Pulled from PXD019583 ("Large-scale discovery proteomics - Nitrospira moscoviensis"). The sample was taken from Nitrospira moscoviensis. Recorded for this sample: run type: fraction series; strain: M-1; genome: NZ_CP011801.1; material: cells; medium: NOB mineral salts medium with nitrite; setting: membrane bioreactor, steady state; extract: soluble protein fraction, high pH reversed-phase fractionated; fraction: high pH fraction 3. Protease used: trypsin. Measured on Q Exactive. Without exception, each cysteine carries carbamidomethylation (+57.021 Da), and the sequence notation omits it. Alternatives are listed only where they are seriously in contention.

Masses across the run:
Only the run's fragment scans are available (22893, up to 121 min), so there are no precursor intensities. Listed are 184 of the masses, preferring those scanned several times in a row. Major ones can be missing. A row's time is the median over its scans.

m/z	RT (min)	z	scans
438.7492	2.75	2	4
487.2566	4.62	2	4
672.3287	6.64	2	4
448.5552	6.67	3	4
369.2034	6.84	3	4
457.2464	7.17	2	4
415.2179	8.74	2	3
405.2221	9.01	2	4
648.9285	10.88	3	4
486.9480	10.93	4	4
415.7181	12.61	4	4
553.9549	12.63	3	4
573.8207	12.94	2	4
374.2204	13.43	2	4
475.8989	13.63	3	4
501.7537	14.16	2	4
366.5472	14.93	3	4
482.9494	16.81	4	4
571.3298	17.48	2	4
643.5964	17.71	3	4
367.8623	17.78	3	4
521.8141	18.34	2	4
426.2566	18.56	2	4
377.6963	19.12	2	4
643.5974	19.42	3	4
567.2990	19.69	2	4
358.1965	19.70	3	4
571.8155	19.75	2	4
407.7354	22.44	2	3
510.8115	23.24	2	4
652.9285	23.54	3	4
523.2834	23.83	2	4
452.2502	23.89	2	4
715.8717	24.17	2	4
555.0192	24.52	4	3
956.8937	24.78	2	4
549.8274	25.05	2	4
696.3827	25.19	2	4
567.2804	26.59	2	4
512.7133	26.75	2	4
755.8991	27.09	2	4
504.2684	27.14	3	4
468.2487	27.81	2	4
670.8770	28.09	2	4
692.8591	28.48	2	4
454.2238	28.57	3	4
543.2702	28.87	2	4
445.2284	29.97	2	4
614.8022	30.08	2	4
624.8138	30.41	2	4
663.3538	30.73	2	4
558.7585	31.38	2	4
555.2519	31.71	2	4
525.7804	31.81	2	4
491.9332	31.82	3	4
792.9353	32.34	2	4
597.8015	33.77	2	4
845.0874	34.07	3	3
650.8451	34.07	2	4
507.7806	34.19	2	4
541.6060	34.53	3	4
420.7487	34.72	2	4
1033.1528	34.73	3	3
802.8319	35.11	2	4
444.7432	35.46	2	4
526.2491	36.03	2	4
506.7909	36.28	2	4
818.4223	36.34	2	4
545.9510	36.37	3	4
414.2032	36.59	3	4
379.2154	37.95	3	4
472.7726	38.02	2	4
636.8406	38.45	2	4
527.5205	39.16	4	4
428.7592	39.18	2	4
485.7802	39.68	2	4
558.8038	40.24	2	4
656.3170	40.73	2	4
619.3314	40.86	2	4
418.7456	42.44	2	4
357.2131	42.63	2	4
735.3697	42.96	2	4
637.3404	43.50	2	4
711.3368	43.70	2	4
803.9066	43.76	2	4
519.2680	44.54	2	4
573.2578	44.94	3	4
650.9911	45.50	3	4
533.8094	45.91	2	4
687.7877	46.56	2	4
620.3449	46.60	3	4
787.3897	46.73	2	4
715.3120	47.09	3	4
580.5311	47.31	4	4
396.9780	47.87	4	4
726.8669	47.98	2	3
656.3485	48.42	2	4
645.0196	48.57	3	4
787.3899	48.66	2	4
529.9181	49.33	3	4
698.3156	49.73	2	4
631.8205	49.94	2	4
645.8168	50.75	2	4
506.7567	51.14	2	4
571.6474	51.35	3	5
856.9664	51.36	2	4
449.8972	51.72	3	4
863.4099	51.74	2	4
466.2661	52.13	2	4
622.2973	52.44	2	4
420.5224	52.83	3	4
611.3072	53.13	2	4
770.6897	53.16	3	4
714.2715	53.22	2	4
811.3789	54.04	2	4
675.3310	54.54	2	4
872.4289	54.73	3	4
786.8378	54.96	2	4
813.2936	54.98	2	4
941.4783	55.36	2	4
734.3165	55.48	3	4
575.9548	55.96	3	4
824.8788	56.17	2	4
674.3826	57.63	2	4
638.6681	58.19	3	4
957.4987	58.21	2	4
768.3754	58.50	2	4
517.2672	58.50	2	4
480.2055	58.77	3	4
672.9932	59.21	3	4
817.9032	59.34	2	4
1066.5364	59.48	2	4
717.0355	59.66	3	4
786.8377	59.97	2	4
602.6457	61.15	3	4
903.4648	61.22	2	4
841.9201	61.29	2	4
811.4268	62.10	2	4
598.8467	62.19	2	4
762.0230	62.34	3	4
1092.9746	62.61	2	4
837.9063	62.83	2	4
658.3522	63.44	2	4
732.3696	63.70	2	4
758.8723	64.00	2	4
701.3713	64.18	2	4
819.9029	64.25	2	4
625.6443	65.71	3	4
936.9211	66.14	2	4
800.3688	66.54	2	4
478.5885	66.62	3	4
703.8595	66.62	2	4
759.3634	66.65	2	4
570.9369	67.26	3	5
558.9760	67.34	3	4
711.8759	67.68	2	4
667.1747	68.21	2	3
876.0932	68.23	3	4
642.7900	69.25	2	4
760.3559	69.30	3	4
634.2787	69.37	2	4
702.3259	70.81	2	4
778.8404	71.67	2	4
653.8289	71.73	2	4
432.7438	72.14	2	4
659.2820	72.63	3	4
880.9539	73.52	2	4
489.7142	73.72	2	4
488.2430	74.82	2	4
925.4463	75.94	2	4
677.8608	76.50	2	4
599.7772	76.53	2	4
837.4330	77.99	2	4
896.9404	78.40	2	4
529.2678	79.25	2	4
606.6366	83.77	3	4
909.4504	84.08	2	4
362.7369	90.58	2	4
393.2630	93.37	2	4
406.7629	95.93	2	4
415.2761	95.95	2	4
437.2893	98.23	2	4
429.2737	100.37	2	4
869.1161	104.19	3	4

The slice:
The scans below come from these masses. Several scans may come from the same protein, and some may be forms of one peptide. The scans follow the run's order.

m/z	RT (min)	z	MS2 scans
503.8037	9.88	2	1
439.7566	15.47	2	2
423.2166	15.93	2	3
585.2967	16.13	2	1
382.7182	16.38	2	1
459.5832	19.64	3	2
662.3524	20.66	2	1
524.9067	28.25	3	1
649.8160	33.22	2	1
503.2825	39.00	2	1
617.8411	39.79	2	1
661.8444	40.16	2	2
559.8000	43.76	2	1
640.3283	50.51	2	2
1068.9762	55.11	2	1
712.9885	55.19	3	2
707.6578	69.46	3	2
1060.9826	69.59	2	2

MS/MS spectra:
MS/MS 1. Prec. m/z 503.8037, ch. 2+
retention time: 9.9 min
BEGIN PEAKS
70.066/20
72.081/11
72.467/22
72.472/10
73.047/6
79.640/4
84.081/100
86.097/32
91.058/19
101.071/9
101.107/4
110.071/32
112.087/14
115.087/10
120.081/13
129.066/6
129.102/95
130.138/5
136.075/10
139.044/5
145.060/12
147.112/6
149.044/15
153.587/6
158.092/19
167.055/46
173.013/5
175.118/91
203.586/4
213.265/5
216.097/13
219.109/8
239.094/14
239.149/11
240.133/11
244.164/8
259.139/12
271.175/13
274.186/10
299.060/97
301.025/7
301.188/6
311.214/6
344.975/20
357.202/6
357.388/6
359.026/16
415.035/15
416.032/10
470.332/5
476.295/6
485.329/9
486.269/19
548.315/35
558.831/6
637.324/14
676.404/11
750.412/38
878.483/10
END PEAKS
Proposed peptide: KKLAYEVR, 0.98
Interpreted peaks: imm. V (72.08), imm. K-NH3 (84.08), imm. L/I (86.10), a1 (101.11), imm. R-NH3 (112.09), imm. Y (136.08), y1-NH3 (158.09), y1 (175.12), y2 (274.19), y5 (637.32), y6 (750.41)

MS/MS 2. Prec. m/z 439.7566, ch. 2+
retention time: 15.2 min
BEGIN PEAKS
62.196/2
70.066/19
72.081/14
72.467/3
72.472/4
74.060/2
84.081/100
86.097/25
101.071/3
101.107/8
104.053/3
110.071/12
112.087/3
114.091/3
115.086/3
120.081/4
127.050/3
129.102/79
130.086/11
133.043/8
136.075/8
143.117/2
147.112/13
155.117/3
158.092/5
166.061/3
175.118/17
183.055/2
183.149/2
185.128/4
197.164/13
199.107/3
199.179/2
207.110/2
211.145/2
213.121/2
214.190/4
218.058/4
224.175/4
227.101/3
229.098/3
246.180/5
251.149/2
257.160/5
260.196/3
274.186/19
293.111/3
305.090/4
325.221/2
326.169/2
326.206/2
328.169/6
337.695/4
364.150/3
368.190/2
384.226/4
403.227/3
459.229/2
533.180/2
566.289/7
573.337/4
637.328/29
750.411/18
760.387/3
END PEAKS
Relative to scan 1, this peptide measures about 128.09 Da lighter. The peaks in common include scan 1's y1, y2, y5 and y6.
Proposed peptide: KLAYEVR, 0.99
Interpreted peaks: imm. V (72.08), imm. K-NH3 (84.08), imm. L/I (86.10), a1 (101.11), imm. R-NH3 (112.09), imm. Y (136.08), y1-NH3 (158.09), y1 (175.12), a2 (214.19), b2-H2O (224.18), y2-NH3 (257.16), y2 (274.19), AYE internal (364.15), y3 (403.23), y4 (566.29), y5 (637.33), y6 (750.41)

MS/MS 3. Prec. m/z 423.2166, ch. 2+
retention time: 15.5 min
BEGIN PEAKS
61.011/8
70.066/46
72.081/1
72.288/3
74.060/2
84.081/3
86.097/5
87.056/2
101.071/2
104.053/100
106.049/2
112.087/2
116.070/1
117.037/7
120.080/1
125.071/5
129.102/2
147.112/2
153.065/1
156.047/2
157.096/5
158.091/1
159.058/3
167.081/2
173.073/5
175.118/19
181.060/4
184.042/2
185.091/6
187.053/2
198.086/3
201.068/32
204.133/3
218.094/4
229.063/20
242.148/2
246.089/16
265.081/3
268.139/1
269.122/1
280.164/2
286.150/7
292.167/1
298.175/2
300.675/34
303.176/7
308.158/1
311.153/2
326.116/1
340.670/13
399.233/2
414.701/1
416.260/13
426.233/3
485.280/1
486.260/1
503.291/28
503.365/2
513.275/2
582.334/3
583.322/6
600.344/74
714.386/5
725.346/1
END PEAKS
Proposed peptide: MNPSLQR, 0.99
Interpreted peaks: imm. P (70.07), imm. L/I (86.10), imm. N (87.06), imm. Q (101.07), imm. M (104.05), imm. R-NH3 (112.09), PS-CO internal (157.10), y1-NH3 (158.09), PS-H2O internal (167.08), y1 (175.12), PS internal (185.09), a2 (218.09), b2-NH3 (229.06), LQ internal (242.15), b2 (246.09), PSL-H2O internal (280.16), y2-NH3 (286.15), PSL internal (298.18), y5++ (300.68), y2 (303.18), b3-NH3 (326.12), y3-NH3 (399.23), precursor-NH3++ (414.70), y3 (416.26), PSLQ internal (426.23), y4-H2O (485.28), y4-NH3 (486.26), y4 (503.29), y5-H2O (582.33), y5-NH3 (583.32), y5 (600.34), y6 (714.39)

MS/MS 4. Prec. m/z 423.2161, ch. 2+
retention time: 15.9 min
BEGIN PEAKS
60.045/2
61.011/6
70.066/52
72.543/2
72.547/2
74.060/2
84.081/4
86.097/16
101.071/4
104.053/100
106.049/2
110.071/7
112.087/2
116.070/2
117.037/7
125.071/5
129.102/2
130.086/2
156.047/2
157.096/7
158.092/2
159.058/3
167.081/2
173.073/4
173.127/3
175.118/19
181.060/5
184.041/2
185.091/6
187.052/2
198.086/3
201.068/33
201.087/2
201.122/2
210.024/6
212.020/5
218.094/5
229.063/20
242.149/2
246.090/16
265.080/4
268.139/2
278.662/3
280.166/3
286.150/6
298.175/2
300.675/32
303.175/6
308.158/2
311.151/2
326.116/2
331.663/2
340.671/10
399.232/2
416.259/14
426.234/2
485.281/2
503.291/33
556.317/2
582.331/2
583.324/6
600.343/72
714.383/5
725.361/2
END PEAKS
The same precursor as scan 3 and at about the same time. Shared peaks include scan 3's b2, y1, y2, y3, y4, y5, y5++ and y6.
Proposed peptide: MNPSLQR, 0.99
Interpreted peaks: imm. S (60.05), imm. P (70.07), imm. L/I (86.10), imm. Q (101.07), imm. M (104.05), imm. R-NH3 (112.09), PS-CO internal (157.10), y1-NH3 (158.09), PS-H2O internal (167.08), SL-CO internal (173.13), y1 (175.12), PS internal (185.09), SL internal (201.12), a2 (218.09), b2-NH3 (229.06), LQ internal (242.15), b2 (246.09), PSL-H2O internal (280.17), y2-NH3 (286.15), PSL internal (298.18), y5++ (300.68), y2 (303.18), b3-NH3 (326.12), y3-NH3 (399.23), y3 (416.26), PSLQ internal (426.23), y4-H2O (485.28), y4 (503.29), y5-H2O (582.33), y5 (600.34), y6 (714.38)

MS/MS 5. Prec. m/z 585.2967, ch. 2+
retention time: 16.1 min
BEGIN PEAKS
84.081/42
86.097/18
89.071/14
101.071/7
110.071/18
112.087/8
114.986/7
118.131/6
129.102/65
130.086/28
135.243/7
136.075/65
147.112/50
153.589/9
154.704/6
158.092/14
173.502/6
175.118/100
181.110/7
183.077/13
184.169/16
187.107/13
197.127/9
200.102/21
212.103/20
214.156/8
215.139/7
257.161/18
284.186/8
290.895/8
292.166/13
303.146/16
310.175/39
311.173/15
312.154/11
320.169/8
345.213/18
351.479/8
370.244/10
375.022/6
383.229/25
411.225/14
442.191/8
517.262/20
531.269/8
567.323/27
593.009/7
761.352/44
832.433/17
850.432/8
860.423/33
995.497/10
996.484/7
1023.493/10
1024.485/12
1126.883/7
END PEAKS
Proposed peptide: YRPQSEVYK, 0.95
Interpreted peaks: imm. K-NH3 (84.08), imm. Q (101.07), imm. R-NH3 (112.09), y1-H2O (129.10), y1-NH3 (130.09), imm. Y (136.08), y1 (147.11), y2-H2O (292.17), b2-NH3 (303.15), y2 (310.18), b2 (320.17), PQSE internal (442.19), b6 (761.35), y7-H2O (832.43), y7 (850.43), b7 (860.42), a8 (995.50), b8 (1023.49)

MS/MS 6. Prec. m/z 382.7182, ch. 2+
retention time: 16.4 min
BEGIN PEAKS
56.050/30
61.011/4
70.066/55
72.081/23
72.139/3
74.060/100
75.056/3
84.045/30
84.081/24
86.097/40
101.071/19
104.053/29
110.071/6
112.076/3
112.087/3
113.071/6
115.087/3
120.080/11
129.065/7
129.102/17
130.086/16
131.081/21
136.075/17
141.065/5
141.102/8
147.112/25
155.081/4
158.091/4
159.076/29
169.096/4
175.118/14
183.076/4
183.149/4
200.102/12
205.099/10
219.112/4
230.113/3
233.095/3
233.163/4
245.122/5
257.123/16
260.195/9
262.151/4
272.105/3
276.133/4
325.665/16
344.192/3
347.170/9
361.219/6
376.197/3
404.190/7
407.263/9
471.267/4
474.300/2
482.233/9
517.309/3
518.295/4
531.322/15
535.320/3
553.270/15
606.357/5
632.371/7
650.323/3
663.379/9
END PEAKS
Proposed peptide: TGAQFIK, 0.99
Interpreted peaks: a1 (74.06), imm. Q-NH3 (84.05), imm. K-NH3 (84.08), imm. L/I (86.10), imm. Q (101.07), imm. F (120.08), y1-H2O (129.10), y1-NH3 (130.09), a2 (131.08), b2-H2O (141.07), y1 (147.11), b2 (159.08), b3 (230.11), GAQ internal (257.12), y2 (260.20), AQF internal (347.17), GAQF internal (404.19), y3 (407.26), y4-H2O (517.31), y4-NH3 (518.30), y4 (535.32), y5 (606.36), y6 (663.38)
Probable co-eluting peptide: MTGIVSR (2+), giving y1 (175.12), b2 (233.10), y2 (262.15), y3 (361.22), y4 (474.30), y5 (531.32), y6 (632.37)

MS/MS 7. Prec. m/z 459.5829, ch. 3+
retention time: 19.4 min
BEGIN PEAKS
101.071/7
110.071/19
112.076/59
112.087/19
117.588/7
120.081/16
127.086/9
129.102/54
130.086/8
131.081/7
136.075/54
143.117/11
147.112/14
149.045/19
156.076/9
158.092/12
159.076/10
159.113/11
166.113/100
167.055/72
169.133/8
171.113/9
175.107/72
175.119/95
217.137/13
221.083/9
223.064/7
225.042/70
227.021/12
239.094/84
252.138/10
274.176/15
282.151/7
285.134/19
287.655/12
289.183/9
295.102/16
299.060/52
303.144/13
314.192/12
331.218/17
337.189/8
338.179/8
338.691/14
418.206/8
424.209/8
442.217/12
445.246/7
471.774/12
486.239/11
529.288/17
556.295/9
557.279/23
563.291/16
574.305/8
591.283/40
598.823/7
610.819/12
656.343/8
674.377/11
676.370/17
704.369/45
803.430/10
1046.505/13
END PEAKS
Proposed peptide: YRDGVLVAGDRR, 0.99
Interpreted peaks: imm. R-NH3 (112.09), imm. Y (136.08), y1-NH3 (158.09), y2++ (166.11), y1 (175.12), y4++ (252.14), y5++ (287.66), b2-NH3 (303.14), y2-NH3 (314.19), y2 (331.22), y6++ (337.19), y9++ (471.77), y4-NH3 (486.24), y10++ (529.29), y5-H2O (556.30), y5-NH3 (557.28), a5 (563.29), y5 (574.31), b5 (591.28), y11-NH3++ (598.82), y6-NH3 (656.34), a6 (676.37), b6 (704.37), b7 (803.43)

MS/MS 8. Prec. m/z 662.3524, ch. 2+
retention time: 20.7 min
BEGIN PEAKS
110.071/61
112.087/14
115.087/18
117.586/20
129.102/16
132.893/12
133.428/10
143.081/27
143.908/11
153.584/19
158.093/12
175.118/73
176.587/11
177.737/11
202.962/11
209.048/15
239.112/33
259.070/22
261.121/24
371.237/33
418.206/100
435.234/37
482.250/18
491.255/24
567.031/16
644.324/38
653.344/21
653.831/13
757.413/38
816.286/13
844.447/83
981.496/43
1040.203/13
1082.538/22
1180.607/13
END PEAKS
Proposed peptide: AAVTHSLGSEPVR, 0.99
Interpreted peaks: imm. H (110.07), imm. R-NH3 (112.09), a2 (115.09), b2 (143.08), y1-NH3 (158.09), y1 (175.12), TH internal (239.11), y3 (371.24), y9-H2O++ (482.25), y9++ (491.26), y6 (644.32), precursor-H2O++ (653.34), precursor-NH3++ (653.83), y7 (757.41), y8 (844.45), y9 (981.50), y10 (1082.54)

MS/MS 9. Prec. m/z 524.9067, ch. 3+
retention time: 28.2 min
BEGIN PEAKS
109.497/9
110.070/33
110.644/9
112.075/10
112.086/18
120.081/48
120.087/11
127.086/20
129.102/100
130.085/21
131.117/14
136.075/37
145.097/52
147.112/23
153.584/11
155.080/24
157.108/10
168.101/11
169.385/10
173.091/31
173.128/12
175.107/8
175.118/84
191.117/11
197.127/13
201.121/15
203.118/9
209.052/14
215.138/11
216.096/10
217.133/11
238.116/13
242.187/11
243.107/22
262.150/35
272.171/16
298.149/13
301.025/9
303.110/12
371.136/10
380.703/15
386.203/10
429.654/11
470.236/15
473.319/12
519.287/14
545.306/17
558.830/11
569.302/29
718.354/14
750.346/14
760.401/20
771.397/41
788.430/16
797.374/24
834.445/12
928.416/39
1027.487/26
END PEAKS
Proposed peptide: ATAGNMVMYDRTDK, 0.90
Interpreted peaks: imm. R-NH3 (112.09), y1-H2O (129.10), y1-NH3 (130.09), imm. Y (136.08), a2 (145.10), y1 (147.11), b2-H2O (155.08), b2 (173.09), AGN internal (243.11), GNM internal (303.11), y4 (519.29), y6 (797.37), y7 (928.42), y8 (1027.49)

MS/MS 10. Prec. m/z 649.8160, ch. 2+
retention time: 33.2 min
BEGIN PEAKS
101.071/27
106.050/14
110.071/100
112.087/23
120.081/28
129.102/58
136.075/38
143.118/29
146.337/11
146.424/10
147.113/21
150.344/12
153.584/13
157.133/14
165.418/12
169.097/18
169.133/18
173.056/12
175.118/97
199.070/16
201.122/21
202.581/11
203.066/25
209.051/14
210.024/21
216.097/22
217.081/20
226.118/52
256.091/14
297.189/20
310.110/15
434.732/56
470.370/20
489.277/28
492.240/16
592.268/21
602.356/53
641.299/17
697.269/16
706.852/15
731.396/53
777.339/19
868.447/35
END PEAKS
Proposed peptide: SDLDHELSVQR, 0.99
Interpreted peaks: imm. Q (101.07), imm. H (110.07), imm. R-NH3 (112.09), y1 (175.12), LS internal (201.12), b2 (203.07), y7++ (434.73), y4 (489.28), y8++ (492.24), y5 (602.36), precursor-NH3++ (641.30), b6 (697.27), y6 (731.40), y7 (868.45)

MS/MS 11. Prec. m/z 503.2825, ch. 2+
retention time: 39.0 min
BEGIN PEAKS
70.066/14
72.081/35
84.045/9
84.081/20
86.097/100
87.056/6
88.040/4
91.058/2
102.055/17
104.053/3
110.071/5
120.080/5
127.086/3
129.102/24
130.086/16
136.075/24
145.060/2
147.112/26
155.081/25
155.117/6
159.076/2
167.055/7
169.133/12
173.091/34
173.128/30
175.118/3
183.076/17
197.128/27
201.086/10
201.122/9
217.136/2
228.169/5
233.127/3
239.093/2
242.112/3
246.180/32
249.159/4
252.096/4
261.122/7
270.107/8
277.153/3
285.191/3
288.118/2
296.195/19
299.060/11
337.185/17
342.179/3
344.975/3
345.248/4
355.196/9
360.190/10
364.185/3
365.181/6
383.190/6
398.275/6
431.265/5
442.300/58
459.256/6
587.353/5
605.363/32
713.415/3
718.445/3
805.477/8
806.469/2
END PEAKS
Proposed peptide: EASLYPVVK, 0.99
Interpreted peaks: imm. P (70.07), imm. V (72.08), imm. E-H2O (84.05), imm. K-NH3 (84.08), imm. L/I (86.10), a1 (102.06), y1-H2O (129.10), y1-NH3 (130.09), imm. Y (136.08), y1 (147.11), AS internal (159.08), PV-CO internal (169.13), a2 (173.09), SL-CO internal (173.13), b2-H2O (183.08), PV internal (197.13), b2 (201.09), SL internal (201.12), y2-H2O (228.17), YP-CO internal (233.13), y2 (246.18), LY-CO internal (249.16), YP internal (261.12), b3-H2O (270.11), LY internal (277.15), b3 (288.12), PVV internal (296.20), y3 (345.25), YPV internal (360.19), SLY internal (364.19), b4-H2O (383.19), y4 (442.30), YPVV internal (459.26), y5 (605.36), y6 (718.45), y7 (805.48)

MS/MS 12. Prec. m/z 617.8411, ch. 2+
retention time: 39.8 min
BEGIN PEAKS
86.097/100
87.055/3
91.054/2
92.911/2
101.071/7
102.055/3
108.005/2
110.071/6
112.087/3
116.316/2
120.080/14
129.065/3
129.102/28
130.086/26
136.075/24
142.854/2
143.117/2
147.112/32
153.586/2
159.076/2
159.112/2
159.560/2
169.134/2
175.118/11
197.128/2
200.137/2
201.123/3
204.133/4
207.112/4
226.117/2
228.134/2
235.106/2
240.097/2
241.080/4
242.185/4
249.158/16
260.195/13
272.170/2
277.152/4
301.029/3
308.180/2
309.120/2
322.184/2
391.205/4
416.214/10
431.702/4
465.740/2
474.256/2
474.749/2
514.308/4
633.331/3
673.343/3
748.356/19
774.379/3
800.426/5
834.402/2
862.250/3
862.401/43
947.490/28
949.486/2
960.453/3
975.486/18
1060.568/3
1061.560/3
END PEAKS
Proposed peptide: AYRLEDNIIK, 0.99
Interpreted peaks: imm. L/I (86.10), imm. N (87.06), imm. E (102.06), imm. R-NH3 (112.09), y1-H2O (129.10), y1-NH3 (130.09), imm. Y (136.08), y1 (147.11), NI-CO internal (200.14), a2 (207.11), NI internal (228.13), b2 (235.11), y2-H2O (242.19), y2 (260.20), b3 (391.21), b7++ (431.70), b5 (633.33), b6 (748.36), a7 (834.40), b7 (862.40), a8 (947.49), b8 (975.49)

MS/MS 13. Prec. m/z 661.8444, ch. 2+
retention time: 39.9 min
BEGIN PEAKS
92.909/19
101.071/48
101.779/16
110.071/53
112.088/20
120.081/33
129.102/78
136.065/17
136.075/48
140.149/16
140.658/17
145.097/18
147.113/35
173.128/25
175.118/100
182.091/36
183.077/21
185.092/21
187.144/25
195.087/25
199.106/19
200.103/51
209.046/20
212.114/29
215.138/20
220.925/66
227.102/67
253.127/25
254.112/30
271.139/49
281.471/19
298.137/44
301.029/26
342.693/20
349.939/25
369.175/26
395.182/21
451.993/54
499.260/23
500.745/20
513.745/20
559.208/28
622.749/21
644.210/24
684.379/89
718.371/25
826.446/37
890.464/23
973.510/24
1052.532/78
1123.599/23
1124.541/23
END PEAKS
Proposed peptide: QAAPEAAPAPPFR, 0.90
Interpreted peaks: a1 (101.07), imm. R-NH3 (112.09), imm. F (120.08), y1 (175.12), b2-H2O (182.09), b2-NH3 (183.08), b2 (200.10), b3-H2O (253.13), b3-NH3 (254.11), b3 (271.14), APE internal (298.14), y6++ (342.69), AAPE internal (369.18), y4-NH3 (499.26), y6 (684.38), y8 (826.45), y10 (1052.53), y11 (1123.60)

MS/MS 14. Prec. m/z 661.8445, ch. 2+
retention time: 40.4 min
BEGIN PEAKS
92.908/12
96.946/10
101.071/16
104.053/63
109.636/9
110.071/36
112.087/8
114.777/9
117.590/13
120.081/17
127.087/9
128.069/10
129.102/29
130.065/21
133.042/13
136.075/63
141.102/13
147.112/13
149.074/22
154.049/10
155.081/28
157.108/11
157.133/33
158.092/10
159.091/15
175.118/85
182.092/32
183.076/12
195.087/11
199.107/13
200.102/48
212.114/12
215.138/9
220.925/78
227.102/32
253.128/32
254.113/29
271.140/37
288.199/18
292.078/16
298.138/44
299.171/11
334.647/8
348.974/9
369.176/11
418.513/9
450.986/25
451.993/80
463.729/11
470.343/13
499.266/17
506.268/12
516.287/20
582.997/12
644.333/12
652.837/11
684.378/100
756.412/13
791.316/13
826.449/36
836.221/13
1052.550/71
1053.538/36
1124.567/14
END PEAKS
The same precursor as scan 13 and at about the same time. The peaks in common include that scan's b2, b3, y1, y6, y8 and y10.
Proposed peptide: QAAPEAAPAPPFR, 0.99
Interpreted peaks: a1 (101.07), imm. R-NH3 (112.09), imm. F (120.08), y1-H2O (157.11), y1-NH3 (158.09), y1 (175.12), b2-H2O (182.09), b2-NH3 (183.08), b2 (200.10), b3-H2O (253.13), b3-NH3 (254.11), b3 (271.14), APE internal (298.14), AAPE internal (369.18), y4-NH3 (499.27), y4 (516.29), precursor-H2O++ (652.84), y6 (684.38), y8 (826.45), y10 (1052.55)

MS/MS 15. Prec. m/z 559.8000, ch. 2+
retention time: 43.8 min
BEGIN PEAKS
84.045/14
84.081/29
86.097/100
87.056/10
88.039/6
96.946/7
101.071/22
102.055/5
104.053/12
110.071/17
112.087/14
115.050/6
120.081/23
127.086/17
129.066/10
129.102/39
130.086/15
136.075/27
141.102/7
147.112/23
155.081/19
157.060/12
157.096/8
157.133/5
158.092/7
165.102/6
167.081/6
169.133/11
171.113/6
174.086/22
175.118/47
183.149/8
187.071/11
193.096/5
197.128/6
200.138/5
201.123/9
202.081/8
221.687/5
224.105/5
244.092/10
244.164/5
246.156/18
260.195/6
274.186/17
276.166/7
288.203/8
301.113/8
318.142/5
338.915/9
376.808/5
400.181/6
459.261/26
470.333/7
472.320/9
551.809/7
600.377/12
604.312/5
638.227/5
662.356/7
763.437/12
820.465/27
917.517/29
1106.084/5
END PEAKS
Proposed peptide: NSPGYQALLR, 0.99
Interpreted peaks: imm. Q-NH3 (84.05), imm. L/I (86.10), a1 (87.06), imm. Q (101.07), imm. R-NH3 (112.09), imm. Y (136.08), y1-NH3 (158.09), a2 (174.09), y1 (175.12), b2 (202.08), y2 (288.20), PGY internal (318.14), y8++ (459.26), y4 (472.32), y5 (600.38), y6 (763.44), y7 (820.47), y8 (917.52)

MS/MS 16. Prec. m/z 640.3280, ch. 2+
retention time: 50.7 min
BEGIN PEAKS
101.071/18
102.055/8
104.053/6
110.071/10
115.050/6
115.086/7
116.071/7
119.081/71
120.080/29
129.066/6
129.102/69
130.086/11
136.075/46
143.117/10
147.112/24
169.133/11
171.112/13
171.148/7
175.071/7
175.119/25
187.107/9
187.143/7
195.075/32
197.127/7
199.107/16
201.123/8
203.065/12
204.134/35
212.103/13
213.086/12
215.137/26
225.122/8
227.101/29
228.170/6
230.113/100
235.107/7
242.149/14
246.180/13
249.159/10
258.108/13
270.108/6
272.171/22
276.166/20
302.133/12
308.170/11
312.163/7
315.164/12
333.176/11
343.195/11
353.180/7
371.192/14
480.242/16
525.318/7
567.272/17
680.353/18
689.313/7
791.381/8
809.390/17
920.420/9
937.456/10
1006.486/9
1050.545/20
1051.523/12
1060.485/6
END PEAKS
Proposed peptide: TQLQELSFEGK, 0.99
Interpreted peaks: imm. Q (101.07), imm. E (102.06), imm. F (120.08), y1-H2O (129.10), y1-NH3 (130.09), y1 (147.11), y2-NH3 (187.11), y2 (204.13), b2-H2O (212.10), b2-NH3 (213.09), b2 (230.11), y3-H2O (315.16), y3 (333.18), b3 (343.20), LQE-H2O internal (353.18), LQE internal (371.19), y4 (480.24), y5 (567.27), y6 (680.35), y7-H2O (791.38), y7 (809.39), y8-NH3 (920.42), y8 (937.46), y9 (1050.55)

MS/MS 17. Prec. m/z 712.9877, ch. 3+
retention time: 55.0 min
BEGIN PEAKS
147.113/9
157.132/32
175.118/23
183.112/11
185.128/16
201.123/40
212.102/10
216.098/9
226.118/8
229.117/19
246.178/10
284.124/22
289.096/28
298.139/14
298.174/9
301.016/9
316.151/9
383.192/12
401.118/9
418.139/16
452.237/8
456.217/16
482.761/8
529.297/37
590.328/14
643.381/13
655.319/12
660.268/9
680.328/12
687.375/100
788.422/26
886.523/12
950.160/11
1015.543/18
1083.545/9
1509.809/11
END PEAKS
Proposed peptide: CQELEEM[Oxidation]DANLTPSSLQR, 0.90
Interpreted peaks: y1 (175.12), b2 (289.10), b3-NH3 (401.12), b3 (418.14), y5 (590.33), b5 (660.27), y6 (687.38), y7 (788.42), y9 (1015.54)

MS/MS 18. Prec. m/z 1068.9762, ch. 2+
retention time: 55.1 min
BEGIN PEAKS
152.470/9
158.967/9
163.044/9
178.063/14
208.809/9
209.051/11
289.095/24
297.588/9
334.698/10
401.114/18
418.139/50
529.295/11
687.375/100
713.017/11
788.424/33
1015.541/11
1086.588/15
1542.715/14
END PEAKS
Same neutral mass as scan 17, in a different charge state and at about the same time. Shared peaks include scan 17's b2, b3, y6, y7 and y9.
Proposed peptide: CQELEEM[Oxidation]DANLTPSSLQR, 0.90
Interpreted peaks: b2 (289.10), b3-NH3 (401.11), b3 (418.14), y6 (687.38), y7 (788.42), y9 (1015.54), y10 (1086.59)

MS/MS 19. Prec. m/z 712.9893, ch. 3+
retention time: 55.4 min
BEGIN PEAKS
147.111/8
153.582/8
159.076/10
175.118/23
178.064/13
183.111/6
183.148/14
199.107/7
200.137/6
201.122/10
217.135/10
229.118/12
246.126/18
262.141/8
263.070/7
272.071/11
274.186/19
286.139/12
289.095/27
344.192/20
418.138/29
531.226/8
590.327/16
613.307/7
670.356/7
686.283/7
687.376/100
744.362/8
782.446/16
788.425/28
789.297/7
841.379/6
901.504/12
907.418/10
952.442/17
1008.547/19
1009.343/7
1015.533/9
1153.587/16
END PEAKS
Same precursor as scan 17 and at about the same time. The peaks in common include that scan's b2, b3, y1, y5, y6 and y7.
Proposed peptide: CQELEEM[Oxidation]DANLTPSSLQR, 0.99
Interpreted peaks: y1 (175.12), SL-H2O internal (183.11), TP internal (199.11), SL internal (201.12), M[Oxidation]D internal (263.07), b2-NH3 (272.07), TPS internal (286.14), b2 (289.10), y6++ (344.19), b3 (418.14), b4 (531.23), y5 (590.33), y6-NH3 (670.36), y6 (687.38), y7 (788.43), y8 (901.50)

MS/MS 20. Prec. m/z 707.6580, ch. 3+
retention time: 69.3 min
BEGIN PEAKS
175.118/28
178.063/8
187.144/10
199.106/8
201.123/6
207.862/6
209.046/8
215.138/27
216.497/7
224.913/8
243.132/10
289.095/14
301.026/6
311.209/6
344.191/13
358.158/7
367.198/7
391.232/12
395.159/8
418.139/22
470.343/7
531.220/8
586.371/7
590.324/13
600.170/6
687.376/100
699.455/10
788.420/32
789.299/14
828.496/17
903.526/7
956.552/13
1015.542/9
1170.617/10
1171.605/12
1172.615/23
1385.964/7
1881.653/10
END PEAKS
Compared with scan 18, this peptide measures about 15.99 Da lighter. Shared peaks include scan 18's b2, b3, y6, y7 and y9.
Proposed peptide: CQELEEMDANLTPSSLQR, 0.99
Interpreted peaks: y1 (175.12), LT-CO internal (187.14), TP internal (199.11), SL internal (201.12), LT internal (215.14), EL internal (243.13), b2 (289.10), y6++ (344.19), b3 (418.14), b4 (531.22), y5 (590.32), y6 (687.38), y7 (788.42), b6 (789.30), y9 (1015.54)

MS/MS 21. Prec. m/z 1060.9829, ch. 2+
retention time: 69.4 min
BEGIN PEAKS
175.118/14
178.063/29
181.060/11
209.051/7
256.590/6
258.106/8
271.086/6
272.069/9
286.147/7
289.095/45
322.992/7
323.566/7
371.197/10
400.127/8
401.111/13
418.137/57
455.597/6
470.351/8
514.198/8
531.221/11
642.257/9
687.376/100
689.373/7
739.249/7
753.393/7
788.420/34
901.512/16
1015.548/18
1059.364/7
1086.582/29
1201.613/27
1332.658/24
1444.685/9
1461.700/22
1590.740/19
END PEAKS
Same neutral mass as scan 20, at another charge and at about the same time. The peaks in common include scan 20's b2, b3, b4, y1, y6, y7 and y9.
Proposed peptide: CQELEEMDANLTPSSLQR, 0.99
Interpreted peaks: y1 (175.12), QE internal (258.11), b2-H2O (271.09), b2-NH3 (272.07), y2-NH3 (286.15), b2 (289.10), b3-H2O (400.13), b3-NH3 (401.11), b3 (418.14), b4-NH3 (514.20), b4 (531.22), b5-H2O (642.26), y6 (687.38), y7 (788.42), y8 (901.51), y9 (1015.55), y10 (1086.58), y11 (1201.61), y12 (1332.66), y13 (1461.70), y14 (1590.74)

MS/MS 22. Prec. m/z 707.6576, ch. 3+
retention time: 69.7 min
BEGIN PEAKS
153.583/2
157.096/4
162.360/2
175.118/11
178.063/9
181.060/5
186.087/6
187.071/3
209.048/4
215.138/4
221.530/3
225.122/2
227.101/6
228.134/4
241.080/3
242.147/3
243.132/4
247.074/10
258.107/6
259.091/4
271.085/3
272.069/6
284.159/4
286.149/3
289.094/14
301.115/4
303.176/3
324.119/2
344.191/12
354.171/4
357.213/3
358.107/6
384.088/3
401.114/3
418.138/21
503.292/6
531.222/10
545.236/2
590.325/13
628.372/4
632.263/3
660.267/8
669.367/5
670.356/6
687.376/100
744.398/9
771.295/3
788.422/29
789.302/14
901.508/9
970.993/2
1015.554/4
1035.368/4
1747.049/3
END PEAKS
Same neutral mass as scan 21, at another charge and at about the same time. Shared peaks include that scan's b2, b3, b4, y1, y6, y7, y8 and y9.
Proposed peptide: CQELEEMDANLTPSSLQR, 0.99
Interpreted peaks: y1 (175.12), AN internal (186.09), DA internal (187.07), LT internal (215.14), EL-H2O internal (225.12), NL internal (228.13), EE-H2O internal (241.08), LQ internal (242.15), EL internal (243.13), MD internal (247.07), QE internal (258.11), EE internal (259.09), b2-H2O (271.09), b2-NH3 (272.07), y2-NH3 (286.15), b2 (289.09), DAN internal (301.12), y2 (303.18), y6++ (344.19), b3-NH3 (401.11), b3 (418.14), y4 (503.29), b4 (531.22), y5 (590.33), b5 (660.27), y6-H2O (669.37), y6-NH3 (670.36), y6 (687.38), b6-H2O (771.30), y7 (788.42), b6 (789.30), y8 (901.51), y9 (1015.55), b8 (1035.37)

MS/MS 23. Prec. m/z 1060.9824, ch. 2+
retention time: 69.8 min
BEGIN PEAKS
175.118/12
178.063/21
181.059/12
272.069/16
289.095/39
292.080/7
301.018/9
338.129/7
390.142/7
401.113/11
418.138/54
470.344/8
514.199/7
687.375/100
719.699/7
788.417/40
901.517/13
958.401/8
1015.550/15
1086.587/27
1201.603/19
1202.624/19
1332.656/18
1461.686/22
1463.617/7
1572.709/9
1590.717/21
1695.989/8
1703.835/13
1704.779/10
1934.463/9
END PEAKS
The same neutral mass as scan 22, in a different charge state and at about the same time. The peaks in common include scan 22's b2, b3, y1, y6, y7, y8 and y9.
Proposed peptide: CQELEEMDANLTPSSLQR, 0.99
Interpreted peaks: y1 (175.12), b2-NH3 (272.07), b2 (289.10), a3 (390.14), b3-NH3 (401.11), b3 (418.14), b4-NH3 (514.20), y6 (687.38), y7 (788.42), y8 (901.52), y9 (1015.55), y10 (1086.59), y11 (1201.60), y12 (1332.66), y13 (1461.69), y14-H2O (1572.71), y14 (1590.72), y15 (1703.84)

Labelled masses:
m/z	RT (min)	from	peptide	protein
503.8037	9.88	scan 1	KKLAYEVR	rpsF
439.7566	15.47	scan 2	KLAYEVR	rpsF
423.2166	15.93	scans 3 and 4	MNPSLQR	Uncharacterized protein (A0A0K2G6U1)
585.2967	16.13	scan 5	YRPQSEVYK	DNA 3'-5' helicase (A0A0K2GCJ6)
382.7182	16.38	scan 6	TGAQFIK	rpsF
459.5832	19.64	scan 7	YRDGVLVAGDRR	Putative Proteasome, beta subunit (A0A0K2G8F0)
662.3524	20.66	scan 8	AAVTHSLGSEPVR	DNA 3'-5' helicase (A0A0K2GCJ6)
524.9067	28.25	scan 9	ATAGNMVMYDRTDK	Putative Proteasome, beta subunit (A0A0K2G8F0)
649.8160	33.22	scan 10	SDLDHELSVQR	Uncharacterized protein (A0A0K2G6U1)
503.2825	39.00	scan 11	EASLYPVVK	Putative Proteasome, beta subunit (A0A0K2G8F0)
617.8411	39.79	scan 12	AYRLEDNIIK	rpsF
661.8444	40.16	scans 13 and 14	QAAPEAAPAPPFR	DNA 3'-5' helicase (A0A0K2GCJ6)
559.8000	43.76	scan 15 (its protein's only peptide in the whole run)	NSPGYQALLR	Bacteriophage T5 Orf172 DNA-binding domain-containing protein (A0A0K2GCR8) (rests on one peptide)
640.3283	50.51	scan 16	TQLQELSFEGK	Putative Proteasome, beta subunit (A0A0K2G8F0)
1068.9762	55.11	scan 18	CQELEEM[Oxidation]DANLTPSSLQR	Uncharacterized protein (A0A0K2G6U1)
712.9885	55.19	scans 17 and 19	CQELEEM[Oxidation]DANLTPSSLQR	Uncharacterized protein (A0A0K2G6U1)
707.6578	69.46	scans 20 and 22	CQELEEMDANLTPSSLQR	Uncharacterized protein (A0A0K2G6U1)
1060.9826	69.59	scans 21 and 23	CQELEEMDANLTPSSLQR	Uncharacterized protein (A0A0K2G6U1)

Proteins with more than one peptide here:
- Scans 1, 2, 6 and 12: 4 peptides of Small ribosomal subunit protein bS6 (rpsF, A0A0K2G8Z5). These scans cover residues 33-39, 46-53 and 78-87 of its 115 residues.
- Scans 3, 4, 10, 17, 18, 19, 20, 21, 22 and 23: 3 peptides of Uncharacterized protein (NITMOv2_0252, A0A0K2G6U1). These scans cover residues 1-7, 51-68 and 75-85 of its 122 residues.
- Scans 5, 8, 13 and 14: 3 peptides of DNA 3'-5' helicase (NITMOv2_2264, A0A0K2GCJ6). These scans cover residues 939-951 and 1088-1109 of its 1123 residues.
- Scans 7, 9, 11 and 16: 4 peptides of Putative Proteasome, beta subunit (NITMOv2_0803, A0A0K2G8F0). These scans cover residues 41-66, 102-112 and 222-230 of its 257 residues.